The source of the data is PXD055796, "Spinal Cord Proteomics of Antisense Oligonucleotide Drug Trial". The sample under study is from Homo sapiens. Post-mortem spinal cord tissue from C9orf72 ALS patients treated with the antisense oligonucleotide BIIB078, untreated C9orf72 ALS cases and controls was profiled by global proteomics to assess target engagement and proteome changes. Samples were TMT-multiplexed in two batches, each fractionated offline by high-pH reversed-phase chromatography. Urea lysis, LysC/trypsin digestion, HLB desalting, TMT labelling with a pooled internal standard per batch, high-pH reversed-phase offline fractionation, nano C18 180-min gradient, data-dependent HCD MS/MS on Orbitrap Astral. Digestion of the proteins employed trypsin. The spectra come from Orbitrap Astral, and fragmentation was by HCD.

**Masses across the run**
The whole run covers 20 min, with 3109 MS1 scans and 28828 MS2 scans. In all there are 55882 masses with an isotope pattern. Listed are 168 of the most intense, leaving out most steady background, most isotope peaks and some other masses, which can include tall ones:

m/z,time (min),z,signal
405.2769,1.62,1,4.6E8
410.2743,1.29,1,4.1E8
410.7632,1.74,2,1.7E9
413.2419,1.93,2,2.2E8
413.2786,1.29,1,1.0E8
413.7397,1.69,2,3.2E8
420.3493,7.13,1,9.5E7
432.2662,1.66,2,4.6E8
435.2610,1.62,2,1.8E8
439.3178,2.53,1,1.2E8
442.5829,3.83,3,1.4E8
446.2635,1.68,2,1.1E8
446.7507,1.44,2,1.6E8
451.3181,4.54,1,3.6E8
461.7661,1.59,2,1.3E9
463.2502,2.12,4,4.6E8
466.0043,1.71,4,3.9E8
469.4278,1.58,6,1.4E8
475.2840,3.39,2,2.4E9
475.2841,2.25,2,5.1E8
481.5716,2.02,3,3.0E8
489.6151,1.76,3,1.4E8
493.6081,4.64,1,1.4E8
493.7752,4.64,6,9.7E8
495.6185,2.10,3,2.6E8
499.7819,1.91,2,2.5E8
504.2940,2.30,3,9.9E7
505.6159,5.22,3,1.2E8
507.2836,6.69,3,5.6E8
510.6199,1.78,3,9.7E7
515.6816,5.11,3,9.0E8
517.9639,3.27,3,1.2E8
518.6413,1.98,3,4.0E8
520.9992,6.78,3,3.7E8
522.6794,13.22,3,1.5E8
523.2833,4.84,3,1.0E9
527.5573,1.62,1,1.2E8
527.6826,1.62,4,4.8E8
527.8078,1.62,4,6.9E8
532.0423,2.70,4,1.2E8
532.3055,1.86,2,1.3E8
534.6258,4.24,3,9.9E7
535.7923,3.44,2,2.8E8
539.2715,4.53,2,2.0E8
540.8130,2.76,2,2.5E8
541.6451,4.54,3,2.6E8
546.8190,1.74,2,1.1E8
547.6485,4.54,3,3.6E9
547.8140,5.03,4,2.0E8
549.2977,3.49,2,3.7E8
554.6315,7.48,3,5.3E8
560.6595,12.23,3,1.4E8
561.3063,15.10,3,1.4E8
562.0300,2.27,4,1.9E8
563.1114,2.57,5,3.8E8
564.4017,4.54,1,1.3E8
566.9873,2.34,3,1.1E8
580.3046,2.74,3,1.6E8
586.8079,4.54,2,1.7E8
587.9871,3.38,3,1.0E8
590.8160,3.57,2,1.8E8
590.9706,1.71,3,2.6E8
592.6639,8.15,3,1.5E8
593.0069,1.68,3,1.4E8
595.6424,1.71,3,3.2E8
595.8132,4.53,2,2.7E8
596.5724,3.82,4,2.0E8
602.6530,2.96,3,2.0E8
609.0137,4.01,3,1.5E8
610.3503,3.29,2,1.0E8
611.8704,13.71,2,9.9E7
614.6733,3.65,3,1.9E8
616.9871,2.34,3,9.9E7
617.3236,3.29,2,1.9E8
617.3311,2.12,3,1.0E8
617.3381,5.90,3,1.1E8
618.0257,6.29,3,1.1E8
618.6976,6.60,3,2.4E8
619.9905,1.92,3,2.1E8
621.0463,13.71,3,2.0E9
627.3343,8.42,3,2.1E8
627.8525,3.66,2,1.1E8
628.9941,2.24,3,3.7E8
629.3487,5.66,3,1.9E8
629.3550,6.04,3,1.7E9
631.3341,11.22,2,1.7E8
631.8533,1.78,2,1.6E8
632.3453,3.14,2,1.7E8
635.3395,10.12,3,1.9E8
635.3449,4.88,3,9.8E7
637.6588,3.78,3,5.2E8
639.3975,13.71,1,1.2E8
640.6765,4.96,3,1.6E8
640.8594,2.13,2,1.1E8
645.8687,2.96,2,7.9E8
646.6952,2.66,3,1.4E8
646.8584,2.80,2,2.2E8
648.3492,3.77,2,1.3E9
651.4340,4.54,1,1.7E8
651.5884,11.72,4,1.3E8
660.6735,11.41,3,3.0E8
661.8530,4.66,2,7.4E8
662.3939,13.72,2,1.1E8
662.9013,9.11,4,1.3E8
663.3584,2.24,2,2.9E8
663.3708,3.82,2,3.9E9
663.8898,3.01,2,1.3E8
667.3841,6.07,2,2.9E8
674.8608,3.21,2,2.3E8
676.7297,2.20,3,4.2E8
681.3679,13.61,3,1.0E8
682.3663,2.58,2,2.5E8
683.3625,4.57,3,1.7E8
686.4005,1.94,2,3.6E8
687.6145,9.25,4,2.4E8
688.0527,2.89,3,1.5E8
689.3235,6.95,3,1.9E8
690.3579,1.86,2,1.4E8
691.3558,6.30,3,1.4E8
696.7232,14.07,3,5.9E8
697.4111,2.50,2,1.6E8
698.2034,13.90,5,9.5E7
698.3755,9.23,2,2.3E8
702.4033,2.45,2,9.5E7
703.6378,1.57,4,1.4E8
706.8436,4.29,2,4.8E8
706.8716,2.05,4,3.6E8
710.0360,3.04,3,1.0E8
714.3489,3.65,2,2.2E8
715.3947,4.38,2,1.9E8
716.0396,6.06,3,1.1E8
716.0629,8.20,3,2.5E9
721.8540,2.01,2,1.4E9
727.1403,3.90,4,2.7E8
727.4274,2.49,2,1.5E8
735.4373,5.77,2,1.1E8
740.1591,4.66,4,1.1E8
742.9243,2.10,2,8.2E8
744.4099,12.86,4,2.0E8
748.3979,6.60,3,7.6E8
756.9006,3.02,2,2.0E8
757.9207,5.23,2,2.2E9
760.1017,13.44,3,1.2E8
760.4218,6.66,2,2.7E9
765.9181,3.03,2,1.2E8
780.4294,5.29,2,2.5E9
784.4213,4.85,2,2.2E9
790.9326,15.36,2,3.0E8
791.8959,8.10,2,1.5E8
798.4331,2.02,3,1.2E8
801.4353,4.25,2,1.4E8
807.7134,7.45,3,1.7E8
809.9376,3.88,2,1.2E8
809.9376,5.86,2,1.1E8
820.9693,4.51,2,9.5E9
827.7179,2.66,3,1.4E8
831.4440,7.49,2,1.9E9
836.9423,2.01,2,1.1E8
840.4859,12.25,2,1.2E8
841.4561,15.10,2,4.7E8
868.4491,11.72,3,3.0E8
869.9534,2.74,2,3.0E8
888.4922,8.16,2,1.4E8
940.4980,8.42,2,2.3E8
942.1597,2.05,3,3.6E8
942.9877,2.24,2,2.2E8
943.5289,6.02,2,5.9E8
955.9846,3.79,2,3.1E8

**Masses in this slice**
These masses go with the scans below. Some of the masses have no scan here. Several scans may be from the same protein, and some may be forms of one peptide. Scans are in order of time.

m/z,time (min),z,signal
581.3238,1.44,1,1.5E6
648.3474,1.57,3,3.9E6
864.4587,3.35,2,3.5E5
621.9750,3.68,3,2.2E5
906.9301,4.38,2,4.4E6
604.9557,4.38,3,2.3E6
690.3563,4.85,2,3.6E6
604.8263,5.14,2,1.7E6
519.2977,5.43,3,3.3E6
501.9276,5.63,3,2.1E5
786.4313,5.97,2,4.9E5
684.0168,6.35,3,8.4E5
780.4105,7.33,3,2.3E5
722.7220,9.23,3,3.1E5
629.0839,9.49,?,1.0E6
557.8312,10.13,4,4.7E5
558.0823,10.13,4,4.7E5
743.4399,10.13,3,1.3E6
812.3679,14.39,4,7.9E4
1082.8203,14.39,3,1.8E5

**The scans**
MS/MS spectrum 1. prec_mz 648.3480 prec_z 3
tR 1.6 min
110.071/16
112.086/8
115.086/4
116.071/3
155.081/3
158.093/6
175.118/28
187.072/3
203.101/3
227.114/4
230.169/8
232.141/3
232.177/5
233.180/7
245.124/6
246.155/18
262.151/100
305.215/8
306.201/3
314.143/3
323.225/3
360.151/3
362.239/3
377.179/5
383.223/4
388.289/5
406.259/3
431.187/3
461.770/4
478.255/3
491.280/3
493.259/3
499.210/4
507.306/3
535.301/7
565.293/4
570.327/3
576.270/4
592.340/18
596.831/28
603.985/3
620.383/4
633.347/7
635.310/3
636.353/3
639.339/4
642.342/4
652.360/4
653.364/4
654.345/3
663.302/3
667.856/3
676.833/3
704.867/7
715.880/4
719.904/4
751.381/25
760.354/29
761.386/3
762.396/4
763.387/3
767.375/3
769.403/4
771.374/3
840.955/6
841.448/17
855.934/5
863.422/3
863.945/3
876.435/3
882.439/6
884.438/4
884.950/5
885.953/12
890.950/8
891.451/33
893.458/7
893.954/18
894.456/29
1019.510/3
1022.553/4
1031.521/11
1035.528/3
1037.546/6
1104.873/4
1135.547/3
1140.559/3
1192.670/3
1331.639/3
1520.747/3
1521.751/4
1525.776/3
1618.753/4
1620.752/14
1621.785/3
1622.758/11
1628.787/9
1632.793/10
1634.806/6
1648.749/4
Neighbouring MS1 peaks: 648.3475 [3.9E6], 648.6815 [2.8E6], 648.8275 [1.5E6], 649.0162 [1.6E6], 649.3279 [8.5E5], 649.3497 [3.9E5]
Sequence: (tmtpro)-TETDK(tmtpro)PSAQDSR
Est. probability: 99%
Source protein: Zinc transporter ZIP12 (SLC39A12, Q504Y0)
Identified fragments: y1 +R at 175.118; y2 +S at 262.151; y3 +D at 377.179; y5 +AQ at 576.270; y6 +S at 663.302; y7 +P at 760.354; y8 +K(tmtpro) at 1192.670; y8^2 at 596.831; y9^2 +D at 654.345; y10^2 +T at 704.867; y11^2 +E at 769.403; b1 +(tmtpro)-T at 406.259; b2 +E at 535.301; b3 +T at 636.353; b4 +D at 751.381; b5^2 +K(tmtpro) at 592.340; b8^2 +PSA at 719.904; b10^2 +QD at 841.448; b11^2 +S at 884.950; y1-NH3 at 158.093; y2-NH3 at 245.124; y3-NH3 at 360.151; y11-NH3 at 1520.747; b11-NH3^2 at 876.435; a2 at 507.306; precursor-H2O^3 at 642.342; internal-PSAQD at 499.210; R-NH3 immonium at 112.086; intact tag at 305.215; y11-NH3 13C at 1521.751

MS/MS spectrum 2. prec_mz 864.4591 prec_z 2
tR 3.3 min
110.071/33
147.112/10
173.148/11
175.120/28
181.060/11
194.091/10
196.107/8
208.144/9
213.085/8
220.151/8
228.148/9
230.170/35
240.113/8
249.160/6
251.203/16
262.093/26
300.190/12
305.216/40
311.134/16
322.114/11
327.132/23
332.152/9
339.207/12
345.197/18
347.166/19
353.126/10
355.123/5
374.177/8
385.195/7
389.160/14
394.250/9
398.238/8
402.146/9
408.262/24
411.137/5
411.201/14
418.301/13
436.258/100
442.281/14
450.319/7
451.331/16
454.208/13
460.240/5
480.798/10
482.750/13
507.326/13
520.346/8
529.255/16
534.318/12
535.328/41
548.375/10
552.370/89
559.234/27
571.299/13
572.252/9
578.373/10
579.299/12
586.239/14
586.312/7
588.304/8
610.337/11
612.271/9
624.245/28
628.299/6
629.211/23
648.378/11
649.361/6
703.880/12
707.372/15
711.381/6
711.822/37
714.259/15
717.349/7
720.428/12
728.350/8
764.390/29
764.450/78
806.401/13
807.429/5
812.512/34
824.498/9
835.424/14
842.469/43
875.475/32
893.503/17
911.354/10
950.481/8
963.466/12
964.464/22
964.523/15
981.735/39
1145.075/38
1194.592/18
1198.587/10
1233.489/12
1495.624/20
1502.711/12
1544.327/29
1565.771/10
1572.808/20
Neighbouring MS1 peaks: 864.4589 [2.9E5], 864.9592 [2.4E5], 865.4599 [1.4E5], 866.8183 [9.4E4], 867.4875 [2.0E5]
Sequence: (tmtpro)-MVNDAEPDTK(tmtpro)
Est. probability: 99%
Source protein: ATP-dependent RNA helicase DDX18 (DDX18, Q9NVP1)
Identified fragments: y2 +TK(tmtpro) at 552.370; y4 +PD at 764.450; y5 +E at 893.503; y6 +A at 964.523; b1 +(tmtpro)-M at 436.258; b2 +V at 535.328; b3 +N at 649.361; b4 +D at 764.390; b5 +A at 835.424; b6 +E at 964.464; y5-H2O at 875.475; y8-H2O^2 at 588.304; a1 at 408.262; a2 at 507.326; a5 at 807.429; intact tag at 305.216

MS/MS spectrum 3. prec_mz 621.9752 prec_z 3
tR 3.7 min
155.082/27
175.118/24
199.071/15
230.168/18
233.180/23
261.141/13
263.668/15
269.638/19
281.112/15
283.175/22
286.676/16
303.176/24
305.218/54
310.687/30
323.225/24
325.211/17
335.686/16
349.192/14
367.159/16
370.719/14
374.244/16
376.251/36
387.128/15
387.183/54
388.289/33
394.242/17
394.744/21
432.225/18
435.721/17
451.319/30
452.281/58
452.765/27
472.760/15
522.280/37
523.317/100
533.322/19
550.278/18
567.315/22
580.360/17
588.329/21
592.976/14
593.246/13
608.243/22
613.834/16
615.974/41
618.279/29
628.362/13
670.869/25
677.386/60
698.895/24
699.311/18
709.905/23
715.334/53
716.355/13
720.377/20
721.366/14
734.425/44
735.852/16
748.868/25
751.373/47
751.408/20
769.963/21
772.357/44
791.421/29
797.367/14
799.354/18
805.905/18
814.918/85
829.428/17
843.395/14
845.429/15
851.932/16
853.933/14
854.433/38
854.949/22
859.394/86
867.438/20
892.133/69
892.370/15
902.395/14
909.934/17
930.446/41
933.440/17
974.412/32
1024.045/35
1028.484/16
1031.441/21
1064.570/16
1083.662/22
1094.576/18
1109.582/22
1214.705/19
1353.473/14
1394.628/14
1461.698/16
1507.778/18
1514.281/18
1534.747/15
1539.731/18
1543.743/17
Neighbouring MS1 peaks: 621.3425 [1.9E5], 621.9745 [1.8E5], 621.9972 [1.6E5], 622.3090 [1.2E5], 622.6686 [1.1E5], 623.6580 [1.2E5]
Sequence: (tmtpro)-FAPGGVGDSGPGEEQR
Est. probability: 99%
Source protein: Sestrin-2 (SESN2, P58004)
Identified fragments: y1 +R at 175.118; y2 +Q at 303.176; y3 +E at 432.225; y5 +GE at 618.279; y6 +P at 715.334; y7 +G at 772.357; y8 +S at 859.394; y9 +D at 974.412; y10 +G at 1031.441; b1 +(tmtpro)-F at 452.281; b2 +A at 523.317; b4 +PG at 677.386; b5 +G at 734.425; y15-H2O at 1394.628; b14-H2O at 1543.743; precursor-H2O^3 at 615.974

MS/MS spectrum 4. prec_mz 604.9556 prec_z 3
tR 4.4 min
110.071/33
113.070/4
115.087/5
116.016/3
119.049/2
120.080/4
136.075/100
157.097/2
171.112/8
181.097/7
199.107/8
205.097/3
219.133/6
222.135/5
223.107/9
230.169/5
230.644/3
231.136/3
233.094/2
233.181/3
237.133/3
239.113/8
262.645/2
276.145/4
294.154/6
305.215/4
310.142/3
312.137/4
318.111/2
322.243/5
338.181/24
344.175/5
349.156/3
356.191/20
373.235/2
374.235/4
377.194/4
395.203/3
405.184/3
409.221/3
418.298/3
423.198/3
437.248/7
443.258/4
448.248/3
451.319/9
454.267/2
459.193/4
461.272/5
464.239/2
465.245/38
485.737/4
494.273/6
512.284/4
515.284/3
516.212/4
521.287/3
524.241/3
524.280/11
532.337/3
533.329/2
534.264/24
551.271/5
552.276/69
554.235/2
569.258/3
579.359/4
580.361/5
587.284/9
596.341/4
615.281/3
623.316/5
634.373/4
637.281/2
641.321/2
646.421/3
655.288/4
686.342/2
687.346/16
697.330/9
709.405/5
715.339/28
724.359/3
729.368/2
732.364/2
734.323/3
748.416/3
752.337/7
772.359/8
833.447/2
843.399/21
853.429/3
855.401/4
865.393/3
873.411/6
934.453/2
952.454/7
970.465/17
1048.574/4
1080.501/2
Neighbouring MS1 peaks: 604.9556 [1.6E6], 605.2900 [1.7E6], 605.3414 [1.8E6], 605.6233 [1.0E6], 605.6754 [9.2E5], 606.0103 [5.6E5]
Sequence: (tmtpro)-C(cam)SYQPTMEGVHTV
Est. probability: 99%
Source protein: Filamin-A (FLNA, P21333)
Identified fragments: y2 +TV at 219.133; y3 +H at 356.191; y5 +GV at 512.284; y6 +E at 641.321; y7 +M at 772.359; y8 +T at 873.411; y9 +P at 970.465; y9^2 at 485.737; b1 +(tmtpro)-C(cam) at 465.245; b2 +S at 552.276; b3 +Y at 715.339; b4 +Q at 843.399; y3-H2O at 338.181; y5-H2O at 494.273; y6-H2O at 623.316; y8-H2O at 855.401; y9-H2O at 952.454; b2-H2O at 534.264; b3-H2O at 697.330; a1 at 437.248; a2 at 524.280; a3 at 687.346; internal-GV at 157.097; internal-PT-CO at 171.112; internal-PT-H2O at 181.097; internal-PT at 199.107; internal-TM at 233.094; internal-VH at 237.133; internal-HT at 239.113; internal-GVH at 294.154; internal-MEG at 318.111; internal-GVHT at 395.203; internal-EGVH at 423.198; internal-PTME at 459.193; internal-PTMEG at 516.212; internal-PTMEGV at 615.281; H immonium at 110.071; Y immonium at 136.075; intact tag at 305.215

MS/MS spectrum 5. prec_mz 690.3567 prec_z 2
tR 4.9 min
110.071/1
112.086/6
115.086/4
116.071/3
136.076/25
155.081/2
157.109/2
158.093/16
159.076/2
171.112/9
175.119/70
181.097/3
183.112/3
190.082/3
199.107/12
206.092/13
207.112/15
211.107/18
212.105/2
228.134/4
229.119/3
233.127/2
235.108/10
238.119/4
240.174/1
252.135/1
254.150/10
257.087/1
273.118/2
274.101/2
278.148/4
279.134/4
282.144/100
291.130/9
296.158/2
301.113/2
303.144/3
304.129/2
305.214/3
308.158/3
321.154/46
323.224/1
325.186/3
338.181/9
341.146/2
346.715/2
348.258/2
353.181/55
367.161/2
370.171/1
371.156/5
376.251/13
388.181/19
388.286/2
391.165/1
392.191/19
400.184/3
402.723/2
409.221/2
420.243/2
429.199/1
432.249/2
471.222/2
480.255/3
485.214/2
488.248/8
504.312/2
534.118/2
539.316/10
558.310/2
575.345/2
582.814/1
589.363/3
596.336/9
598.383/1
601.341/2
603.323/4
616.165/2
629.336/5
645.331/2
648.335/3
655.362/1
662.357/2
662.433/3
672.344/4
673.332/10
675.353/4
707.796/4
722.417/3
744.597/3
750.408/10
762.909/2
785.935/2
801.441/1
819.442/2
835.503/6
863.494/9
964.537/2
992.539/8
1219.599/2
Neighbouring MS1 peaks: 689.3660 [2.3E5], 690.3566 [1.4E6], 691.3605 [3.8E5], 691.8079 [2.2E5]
Sequence: (tmtpro)-AYGPGIEPTGN
Est. probability: 99%
Source protein: Filamin-A (FLNA, P21333)
Identified fragments: y2 +GN at 190.082; y3 +T at 291.130; y4 +P at 388.181; b1 +(tmtpro)-A at 376.251; b2 +Y at 539.316; b3 +G at 596.336; b5 +PG at 750.408; b6 +I at 863.494; b7 +E at 992.539; y3-H2O at 273.118; y3-NH3 at 274.101; y4-H2O at 370.171; y4-NH3 at 371.156; a1 at 348.258; a5 at 722.417; a6 at 835.503; a7 at 964.537; Y immonium at 136.076; intact tag at 305.214

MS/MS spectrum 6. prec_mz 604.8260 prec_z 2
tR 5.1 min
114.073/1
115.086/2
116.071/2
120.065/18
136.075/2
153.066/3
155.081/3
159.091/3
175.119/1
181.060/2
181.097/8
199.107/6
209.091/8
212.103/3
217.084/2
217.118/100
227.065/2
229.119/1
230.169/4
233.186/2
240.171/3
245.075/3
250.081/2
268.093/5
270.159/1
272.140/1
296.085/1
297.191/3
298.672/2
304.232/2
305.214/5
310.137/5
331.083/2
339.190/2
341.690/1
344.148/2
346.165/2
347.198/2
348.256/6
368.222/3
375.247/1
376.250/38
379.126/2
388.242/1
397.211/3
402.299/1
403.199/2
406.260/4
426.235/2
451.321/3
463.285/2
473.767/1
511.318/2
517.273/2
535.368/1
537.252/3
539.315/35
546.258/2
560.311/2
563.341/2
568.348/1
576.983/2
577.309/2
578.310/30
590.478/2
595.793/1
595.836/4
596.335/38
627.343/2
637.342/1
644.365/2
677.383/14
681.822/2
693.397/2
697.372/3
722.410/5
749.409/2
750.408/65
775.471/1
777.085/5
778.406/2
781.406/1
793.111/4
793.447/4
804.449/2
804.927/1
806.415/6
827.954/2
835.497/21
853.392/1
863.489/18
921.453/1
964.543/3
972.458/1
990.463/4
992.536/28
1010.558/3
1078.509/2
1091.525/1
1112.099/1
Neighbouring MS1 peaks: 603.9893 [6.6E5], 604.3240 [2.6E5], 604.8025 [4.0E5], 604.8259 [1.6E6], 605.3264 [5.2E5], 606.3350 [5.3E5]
Against scan 5, this peptide measures about 171.06 Da lighter. Recurring here: scan 5's b1, b2, b3, b5, b6 and b7. Moved by the same mass: that scan's y3 to 120.065 (y1 here), y4 to 217.118 (y2 here).
Sequence: (tmtpro)-AYGPGIEPT
Est. probability: 99%
Source protein: Filamin-A (FLNA, P21333)
Identified fragments: y1 +T at 120.065; y2 +P at 217.118; y3 +E at 346.165; b1 +(tmtpro)-A at 376.250; b2 +Y at 539.315; b3 +G at 596.335; b4 +P at 693.397; b5 +G at 750.408; b6 +I at 863.489; b7 +E at 992.536; y2-H2O at 199.107; a1 at 348.256; a2 at 511.318; a3 at 568.348; a5 at 722.410; a6 at 835.497; a7 at 964.543; internal-GP at 155.081; internal-GPG at 212.103; Y immonium at 136.075; intact tag at 305.214

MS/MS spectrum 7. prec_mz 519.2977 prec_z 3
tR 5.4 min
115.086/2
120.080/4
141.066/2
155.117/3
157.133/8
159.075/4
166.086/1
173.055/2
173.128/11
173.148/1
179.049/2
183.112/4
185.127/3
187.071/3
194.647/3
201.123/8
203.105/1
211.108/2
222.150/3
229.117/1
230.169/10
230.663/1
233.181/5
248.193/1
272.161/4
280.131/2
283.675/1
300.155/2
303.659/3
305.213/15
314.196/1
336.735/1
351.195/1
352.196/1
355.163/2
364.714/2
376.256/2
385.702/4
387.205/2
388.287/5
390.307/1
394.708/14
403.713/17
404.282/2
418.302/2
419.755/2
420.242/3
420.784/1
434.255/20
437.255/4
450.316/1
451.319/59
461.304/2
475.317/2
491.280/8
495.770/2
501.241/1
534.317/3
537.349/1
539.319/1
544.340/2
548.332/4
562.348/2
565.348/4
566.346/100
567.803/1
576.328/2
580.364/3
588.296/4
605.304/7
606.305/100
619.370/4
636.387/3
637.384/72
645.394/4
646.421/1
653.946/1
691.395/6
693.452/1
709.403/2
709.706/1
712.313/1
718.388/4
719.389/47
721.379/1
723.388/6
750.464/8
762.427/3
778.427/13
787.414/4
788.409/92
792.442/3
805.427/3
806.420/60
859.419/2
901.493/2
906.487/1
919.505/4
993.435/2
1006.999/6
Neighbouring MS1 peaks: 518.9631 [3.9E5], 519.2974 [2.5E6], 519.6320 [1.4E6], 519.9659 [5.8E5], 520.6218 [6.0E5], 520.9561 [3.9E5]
Sequence: (tmtpro)-EGDLSLADK(tmtpro)
Est. probability: 99%
Source protein: Protein AHNAK2 (AHNAK2, Q8IVF2)
Identified fragments: y1 +K(tmtpro) at 451.319; y2 +D at 566.346; y2^2 at 283.675; y3 +A at 637.384; y4 +L at 750.464; b1 +(tmtpro)-E at 434.255; b2 +G at 491.280; b3 +D at 606.305; b4 +L at 719.389; b5 +S at 806.420; b6 +L at 919.505; y2-H2O at 548.332; y3-H2O at 619.370; b3-H2O at 588.296; b5-H2O at 788.409; b6-H2O at 901.493; a4 at 691.395; a5 at 778.427; internal-LA-CO at 157.133; internal-AD-CO at 159.075; internal-GD at 173.055; internal-LS-CO at 173.128; internal-LS-H2O at 183.112; internal-LA at 185.127; internal-AD at 187.071; internal-LS at 201.123; internal-DL at 229.117; internal-SLA at 272.161; internal-LAD at 300.155; intact tag at 305.213

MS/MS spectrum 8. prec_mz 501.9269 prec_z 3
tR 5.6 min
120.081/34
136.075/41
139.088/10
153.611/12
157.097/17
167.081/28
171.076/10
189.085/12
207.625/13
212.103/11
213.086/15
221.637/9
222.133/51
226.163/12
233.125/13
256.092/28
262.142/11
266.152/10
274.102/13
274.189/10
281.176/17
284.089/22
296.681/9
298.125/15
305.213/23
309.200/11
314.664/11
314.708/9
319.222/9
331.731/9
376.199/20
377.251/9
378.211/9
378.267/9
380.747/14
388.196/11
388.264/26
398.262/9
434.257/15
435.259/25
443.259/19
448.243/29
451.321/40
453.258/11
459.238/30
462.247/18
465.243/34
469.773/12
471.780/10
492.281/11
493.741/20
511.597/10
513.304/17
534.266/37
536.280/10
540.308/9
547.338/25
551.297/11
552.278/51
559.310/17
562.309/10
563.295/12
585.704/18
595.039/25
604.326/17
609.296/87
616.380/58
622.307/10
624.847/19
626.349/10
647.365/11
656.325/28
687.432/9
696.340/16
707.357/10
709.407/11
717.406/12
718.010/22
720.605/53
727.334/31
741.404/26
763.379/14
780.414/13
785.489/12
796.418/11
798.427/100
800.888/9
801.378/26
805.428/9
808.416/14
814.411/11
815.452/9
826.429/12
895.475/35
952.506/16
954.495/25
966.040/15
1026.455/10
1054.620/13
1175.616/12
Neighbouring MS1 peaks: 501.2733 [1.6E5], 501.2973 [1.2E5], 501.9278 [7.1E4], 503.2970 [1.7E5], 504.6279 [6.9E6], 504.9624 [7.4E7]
Sequence: (tmtpro)-C(cam)SGPGLS(-h2o)PGMVR
Est. probability: 90%
Source protein: Filamin-A (FLNA, P21333)
Identified fragments: y2 +VR at 274.189; y4 +GM at 462.247; y6^2 +S(-h2o)P at 314.664; y7 +L at 741.404; y8 +G at 798.427; y9 +P at 895.475; y9^2 at 448.243; y10 +G at 952.506; b1 +(tmtpro)-C(cam) at 465.243; b2 +S at 552.278; b3 +G at 609.296; b5 +PG at 763.379; y3-NH3 at 388.196; y8-H2O at 780.414; b2-H2O at 534.266; internal-GPG at 212.103; intact tag at 305.213

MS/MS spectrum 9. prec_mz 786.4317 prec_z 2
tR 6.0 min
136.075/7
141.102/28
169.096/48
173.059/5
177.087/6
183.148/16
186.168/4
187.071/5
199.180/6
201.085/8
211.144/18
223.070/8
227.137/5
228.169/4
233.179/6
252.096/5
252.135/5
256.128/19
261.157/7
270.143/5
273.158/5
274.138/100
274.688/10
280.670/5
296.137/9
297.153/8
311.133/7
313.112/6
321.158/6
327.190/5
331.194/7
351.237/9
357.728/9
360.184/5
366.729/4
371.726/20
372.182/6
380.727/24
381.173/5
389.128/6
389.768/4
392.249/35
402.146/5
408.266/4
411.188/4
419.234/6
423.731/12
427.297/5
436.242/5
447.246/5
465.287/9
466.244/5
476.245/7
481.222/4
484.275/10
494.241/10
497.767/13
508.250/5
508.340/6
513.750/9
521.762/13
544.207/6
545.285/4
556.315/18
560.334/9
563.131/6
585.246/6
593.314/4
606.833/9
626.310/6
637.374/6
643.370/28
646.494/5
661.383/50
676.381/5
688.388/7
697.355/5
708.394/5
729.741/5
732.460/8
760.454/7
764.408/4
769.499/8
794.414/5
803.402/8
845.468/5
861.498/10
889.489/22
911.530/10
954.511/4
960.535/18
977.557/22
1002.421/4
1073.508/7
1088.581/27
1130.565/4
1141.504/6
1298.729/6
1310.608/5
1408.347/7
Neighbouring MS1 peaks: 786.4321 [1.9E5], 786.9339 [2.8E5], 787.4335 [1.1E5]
Sequence: (tmtpro)-SPATVEAQPLPAS
Est. probability: 99%
Source protein: Coiled-coil-helix-coiled-coil-helix domain-containing protein 5 (CHCHD5, Q9BSY4)
Identified fragments: y2 +AS at 177.087; y3 +P at 274.138; y5 +PL at 484.275; b1 +(tmtpro)-S at 392.249; b3 +PA at 560.334; b4 +T at 661.383; b5 +V at 760.454; b6 +E at 889.489; b7 +A at 960.535; b8 +Q at 1088.581; b10 +PL at 1298.729; y3-H2O at 256.128; y8-H2O at 794.414; b4-H2O at 643.370; a5 at 732.460; a6 at 861.498; internal-PAT-H2O at 252.135; internal-PAT at 270.143; internal-AQP at 297.153

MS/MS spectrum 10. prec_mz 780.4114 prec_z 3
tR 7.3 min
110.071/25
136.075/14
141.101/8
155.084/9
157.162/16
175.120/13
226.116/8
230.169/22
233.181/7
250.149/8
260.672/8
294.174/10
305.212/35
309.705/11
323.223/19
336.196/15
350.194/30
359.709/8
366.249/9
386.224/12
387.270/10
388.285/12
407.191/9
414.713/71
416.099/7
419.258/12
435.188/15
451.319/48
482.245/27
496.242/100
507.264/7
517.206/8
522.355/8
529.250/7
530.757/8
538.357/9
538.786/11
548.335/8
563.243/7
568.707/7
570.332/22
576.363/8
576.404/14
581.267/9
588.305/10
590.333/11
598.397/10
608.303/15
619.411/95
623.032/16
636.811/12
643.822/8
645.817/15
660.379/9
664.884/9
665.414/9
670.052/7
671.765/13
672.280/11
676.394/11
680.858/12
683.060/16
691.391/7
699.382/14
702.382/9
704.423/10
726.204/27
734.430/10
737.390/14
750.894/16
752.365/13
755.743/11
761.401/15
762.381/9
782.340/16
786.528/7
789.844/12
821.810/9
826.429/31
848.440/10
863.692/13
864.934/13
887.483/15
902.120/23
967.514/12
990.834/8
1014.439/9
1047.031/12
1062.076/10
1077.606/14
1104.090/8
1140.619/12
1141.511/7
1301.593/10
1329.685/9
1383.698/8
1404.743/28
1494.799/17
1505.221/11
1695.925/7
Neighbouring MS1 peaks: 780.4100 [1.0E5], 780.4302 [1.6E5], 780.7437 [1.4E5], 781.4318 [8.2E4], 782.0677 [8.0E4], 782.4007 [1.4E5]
Sequence: (tmtpro)-QHEEYIADMALDPAK(tmtpro)
Est. probability: 99%
Source protein: WD repeat-containing protein 55 (WDR55, Q9H6Y2)
Identified fragments: y1 +K(tmtpro) at 451.319; y2 +A at 522.355; y3 +P at 619.411; y4 +D at 734.430; b2 +(tmtpro)-QH at 570.332; b3 +E at 699.382; b3^2 at 350.194; b4^2 +E at 414.713; b5^2 +Y at 496.242; b7^2 +IA at 588.305; b8^2 +D at 645.817; y11-NH3 at 1494.799; b8-H2O^2 at 636.811; H immonium at 110.071; Y immonium at 136.075; intact tag at 305.212

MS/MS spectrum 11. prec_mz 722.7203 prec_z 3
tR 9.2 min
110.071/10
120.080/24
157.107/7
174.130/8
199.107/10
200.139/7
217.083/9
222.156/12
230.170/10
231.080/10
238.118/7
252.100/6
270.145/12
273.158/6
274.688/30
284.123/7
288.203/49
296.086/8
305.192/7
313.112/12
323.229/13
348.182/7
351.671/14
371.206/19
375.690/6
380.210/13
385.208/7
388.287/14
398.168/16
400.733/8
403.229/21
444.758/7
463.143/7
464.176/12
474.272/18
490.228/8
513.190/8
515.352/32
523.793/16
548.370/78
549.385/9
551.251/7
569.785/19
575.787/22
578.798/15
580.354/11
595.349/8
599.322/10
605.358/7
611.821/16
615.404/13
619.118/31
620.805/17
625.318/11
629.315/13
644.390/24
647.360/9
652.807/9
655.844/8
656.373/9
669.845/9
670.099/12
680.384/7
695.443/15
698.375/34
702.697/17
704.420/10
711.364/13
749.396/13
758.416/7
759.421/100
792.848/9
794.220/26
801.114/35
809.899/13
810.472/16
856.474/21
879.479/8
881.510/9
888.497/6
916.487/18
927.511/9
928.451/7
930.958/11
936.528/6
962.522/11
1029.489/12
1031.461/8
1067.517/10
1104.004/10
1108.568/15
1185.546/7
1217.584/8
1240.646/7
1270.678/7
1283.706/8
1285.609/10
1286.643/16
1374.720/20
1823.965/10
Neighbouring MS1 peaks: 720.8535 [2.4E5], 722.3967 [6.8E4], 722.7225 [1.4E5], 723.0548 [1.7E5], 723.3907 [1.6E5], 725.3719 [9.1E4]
Sequence: (tmtpro)-PIEDPANDTVDFPK(tmtpro)
Est. probability: 99%
Source protein: Catenin delta-1 (CTNND1, O60716)
Identified fragments: y2 +PK(tmtpro) at 548.370; y2^2 at 274.688; y3 +F at 695.443; y4 +D at 810.472; y9^2 at 655.844; b2 +(tmtpro)-PI at 515.352; b3 +E at 644.390; b4 +D at 759.421; b5 +P at 856.474; b6 +A at 927.511; y7-NH3 at 1108.568; y8-NH3^2 at 611.821; internal-DPA at 284.123; internal-DPAN at 398.168; F immonium at 120.080

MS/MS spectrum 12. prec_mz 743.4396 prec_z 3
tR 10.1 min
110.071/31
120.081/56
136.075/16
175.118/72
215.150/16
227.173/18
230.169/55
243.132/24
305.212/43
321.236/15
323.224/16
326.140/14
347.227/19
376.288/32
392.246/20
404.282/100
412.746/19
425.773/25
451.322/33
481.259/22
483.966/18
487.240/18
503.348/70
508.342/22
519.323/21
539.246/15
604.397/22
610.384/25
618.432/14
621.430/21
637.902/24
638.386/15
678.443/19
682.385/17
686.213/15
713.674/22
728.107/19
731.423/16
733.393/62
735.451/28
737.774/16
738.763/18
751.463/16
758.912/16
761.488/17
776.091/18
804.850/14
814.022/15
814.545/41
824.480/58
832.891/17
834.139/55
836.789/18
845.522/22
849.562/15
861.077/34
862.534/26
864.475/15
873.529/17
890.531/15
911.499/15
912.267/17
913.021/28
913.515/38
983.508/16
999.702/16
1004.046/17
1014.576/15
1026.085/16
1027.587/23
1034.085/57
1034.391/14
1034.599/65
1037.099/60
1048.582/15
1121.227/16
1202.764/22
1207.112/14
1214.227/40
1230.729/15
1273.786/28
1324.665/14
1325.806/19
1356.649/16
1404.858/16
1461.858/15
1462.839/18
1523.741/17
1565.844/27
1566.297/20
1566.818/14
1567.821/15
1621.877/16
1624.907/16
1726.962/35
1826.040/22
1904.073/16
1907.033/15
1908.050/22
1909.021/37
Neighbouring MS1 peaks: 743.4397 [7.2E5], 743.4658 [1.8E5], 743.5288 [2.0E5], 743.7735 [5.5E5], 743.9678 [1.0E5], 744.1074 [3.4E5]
Sequence: (tmtpro)-VVTYGMANLLTGPK(tmtpro)R
Est. probability: 99%
Source protein: Synaptic vesicle membrane protein VAT-1 homolog (VAT1, Q99536)
Identified fragments: y1 +R at 175.118; y4 +GPK(tmtpro) at 761.488; y5 +T at 862.534; y8 +NLL at 1202.764; y9 +A at 1273.786; y10 +M at 1404.858; y11 +G at 1461.858; y11^2 at 731.423; y12 +Y at 1624.907; y14^2 +VT at 913.021; b1 +(tmtpro)-V at 404.282; b2 +V at 503.348; b3 +T at 604.397; b5 +YG at 824.480; b13 at 1621.877; b14^2 +K(tmtpro) at 1027.587; y5-NH3 at 845.522; a1 at 376.288; precursor-NH3^3 at 737.774; Y immonium at 136.075; intact tag at 305.212; y14^2 13C at 913.515

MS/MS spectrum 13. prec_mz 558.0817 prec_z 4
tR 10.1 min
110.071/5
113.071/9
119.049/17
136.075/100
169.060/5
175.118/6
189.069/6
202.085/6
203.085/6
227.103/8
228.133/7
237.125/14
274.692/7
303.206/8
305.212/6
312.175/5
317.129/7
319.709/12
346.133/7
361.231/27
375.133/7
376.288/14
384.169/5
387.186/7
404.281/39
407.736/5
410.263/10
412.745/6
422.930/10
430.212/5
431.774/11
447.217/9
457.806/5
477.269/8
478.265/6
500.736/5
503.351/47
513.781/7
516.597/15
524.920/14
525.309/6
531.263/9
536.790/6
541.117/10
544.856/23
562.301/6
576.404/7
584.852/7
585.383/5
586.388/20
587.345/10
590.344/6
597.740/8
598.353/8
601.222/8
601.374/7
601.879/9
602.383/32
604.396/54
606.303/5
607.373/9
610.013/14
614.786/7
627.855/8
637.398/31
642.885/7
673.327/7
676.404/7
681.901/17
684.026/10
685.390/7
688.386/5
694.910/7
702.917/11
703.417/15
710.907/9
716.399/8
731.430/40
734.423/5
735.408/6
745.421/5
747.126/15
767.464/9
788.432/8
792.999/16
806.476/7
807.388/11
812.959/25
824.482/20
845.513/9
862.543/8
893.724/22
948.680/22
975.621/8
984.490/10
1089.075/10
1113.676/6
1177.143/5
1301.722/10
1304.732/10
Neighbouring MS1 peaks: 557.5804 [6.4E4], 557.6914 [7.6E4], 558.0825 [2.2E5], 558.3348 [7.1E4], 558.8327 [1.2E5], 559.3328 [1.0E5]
Sequence: (tmtpro)-VVTYGMANLLTGPK(tmtpro)R via the M+1 peak
Est. probability: 99%
Source protein: Synaptic vesicle membrane protein VAT-1 homolog (VAT1, Q99536)
Identified fragments: y1 +R at 175.118; y5 at 862.543; y5^2 at 431.774; y6 +L at 975.621; y7^2 +L at 544.856; y8^2 +N at 601.879; y9^2 +A at 637.398; y10^2 +M at 702.917; y11^2 +G at 731.430; y12^2 +Y at 812.959; b1 +(tmtpro)-V at 404.281; b2 +V at 503.351; b3 +T at 604.396; b4 +Y at 767.464; b5 +G at 824.482; y5-NH3 at 845.513; b3-H2O at 586.388; b5-H2O at 806.476; a1 at 376.288; a3 at 576.404; internal-GM at 189.069; internal-MA at 203.085; internal-NL at 228.133; internal-MAN at 317.129; internal-MANL at 430.212; Y immonium at 136.075; intact tag at 305.212; y8^2 13C at 602.383; y10^2 13C at 703.417

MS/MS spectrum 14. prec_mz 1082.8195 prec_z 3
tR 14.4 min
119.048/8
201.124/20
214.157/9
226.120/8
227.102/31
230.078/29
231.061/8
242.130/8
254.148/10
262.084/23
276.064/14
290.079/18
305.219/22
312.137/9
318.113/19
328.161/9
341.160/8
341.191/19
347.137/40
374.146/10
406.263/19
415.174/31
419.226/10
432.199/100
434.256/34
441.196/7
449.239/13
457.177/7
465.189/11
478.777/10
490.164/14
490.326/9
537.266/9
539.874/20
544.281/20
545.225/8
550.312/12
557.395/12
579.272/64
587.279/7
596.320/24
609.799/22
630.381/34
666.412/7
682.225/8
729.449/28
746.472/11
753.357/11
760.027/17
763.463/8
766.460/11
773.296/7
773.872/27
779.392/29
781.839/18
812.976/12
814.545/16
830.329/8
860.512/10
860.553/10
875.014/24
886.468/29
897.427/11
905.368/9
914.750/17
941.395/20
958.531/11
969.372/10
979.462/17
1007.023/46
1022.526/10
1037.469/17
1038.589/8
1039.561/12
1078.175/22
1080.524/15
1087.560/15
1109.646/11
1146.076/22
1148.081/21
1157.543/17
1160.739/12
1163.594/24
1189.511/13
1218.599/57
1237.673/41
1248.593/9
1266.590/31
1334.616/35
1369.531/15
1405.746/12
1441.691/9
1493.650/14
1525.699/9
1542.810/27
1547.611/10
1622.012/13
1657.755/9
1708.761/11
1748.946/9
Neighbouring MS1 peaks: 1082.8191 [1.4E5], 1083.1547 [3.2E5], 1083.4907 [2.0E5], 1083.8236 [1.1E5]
Sequence: (tmtpro)-EPVVNDEMC(cam)DVC(cam)EVWTAESLFPC(cam)R
Est. probability: 99%
Source protein: PHD finger protein 24 (PHF24, Q9UPV7)
Identified fragments: y3 +PC(cam)R at 432.199; y4 +F at 579.272; y6 +SL at 779.392; y8 +AE at 979.462; y9 +T at 1080.524; y10 +W at 1266.590; b1 +(tmtpro)-E at 434.256; b3 +PV at 630.381; b4 +V at 729.449; b6 +ND at 958.531; b7 +E at 1087.560; b8 +M at 1218.599; b10 +C(cam)D at 1493.650; y3-NH3 at 415.174; y10-H2O at 1248.593; a1 at 406.263; internal-NDEM at 490.164

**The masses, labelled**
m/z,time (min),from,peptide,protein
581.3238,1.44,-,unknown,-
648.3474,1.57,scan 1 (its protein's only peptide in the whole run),(tmtpro)-TETDK(tmtpro)PSAQDSR,SLC39A12 (rests on one peptide)
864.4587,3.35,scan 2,(tmtpro)-MVNDAEPDTK(tmtpro),DDX18
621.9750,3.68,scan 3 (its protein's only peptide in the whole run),(tmtpro)-FAPGGVGDSGPGEEQR,SESN2 (rests on one peptide)
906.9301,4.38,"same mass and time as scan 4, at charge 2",(tmtpro)-C(cam)SYQPTMEGVHTV,FLNA
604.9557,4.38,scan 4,(tmtpro)-C(cam)SYQPTMEGVHTV,FLNA
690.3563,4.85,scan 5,(tmtpro)-AYGPGIEPTGN,FLNA
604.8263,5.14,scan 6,(tmtpro)-AYGPGIEPT,FLNA
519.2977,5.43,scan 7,(tmtpro)-EGDLSLADK(tmtpro),AHNAK2
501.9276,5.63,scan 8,(tmtpro)-C(cam)SGPGLS(-h2o)PGMVR,FLNA
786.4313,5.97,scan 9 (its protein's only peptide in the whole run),(tmtpro)-SPATVEAQPLPAS,CHCHD5 (rests on one peptide)
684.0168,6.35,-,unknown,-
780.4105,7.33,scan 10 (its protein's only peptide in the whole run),(tmtpro)-QHEEYIADMALDPAK(tmtpro),WDR55 (rests on one peptide)
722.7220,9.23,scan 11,(tmtpro)-PIEDPANDTVDFPK(tmtpro),CTNND1
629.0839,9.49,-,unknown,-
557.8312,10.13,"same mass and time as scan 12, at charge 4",(tmtpro)-VVTYGMANLLTGPK(tmtpro)R,VAT1
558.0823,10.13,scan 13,(tmtpro)-VVTYGMANLLTGPK(tmtpro)R via the M+1 peak,VAT1
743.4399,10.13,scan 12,(tmtpro)-VVTYGMANLLTGPK(tmtpro)R,VAT1
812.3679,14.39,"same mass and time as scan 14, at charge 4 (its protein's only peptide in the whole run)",(tmtpro)-EPVVNDEMC(cam)DVC(cam)EVWTAESLFPC(cam)R,PHF24 (rests on one peptide)
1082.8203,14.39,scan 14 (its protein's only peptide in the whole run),(tmtpro)-EPVVNDEMC(cam)DVC(cam)EVWTAESLFPC(cam)R,PHF24 (rests on one peptide)

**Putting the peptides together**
- Scans 4, 5, 6 and 8: 4 peptides of Filamin-A (FLNA, P21333). These scans cover residues 286-296, 444-456 and 1453-1464 of its 2647 residues.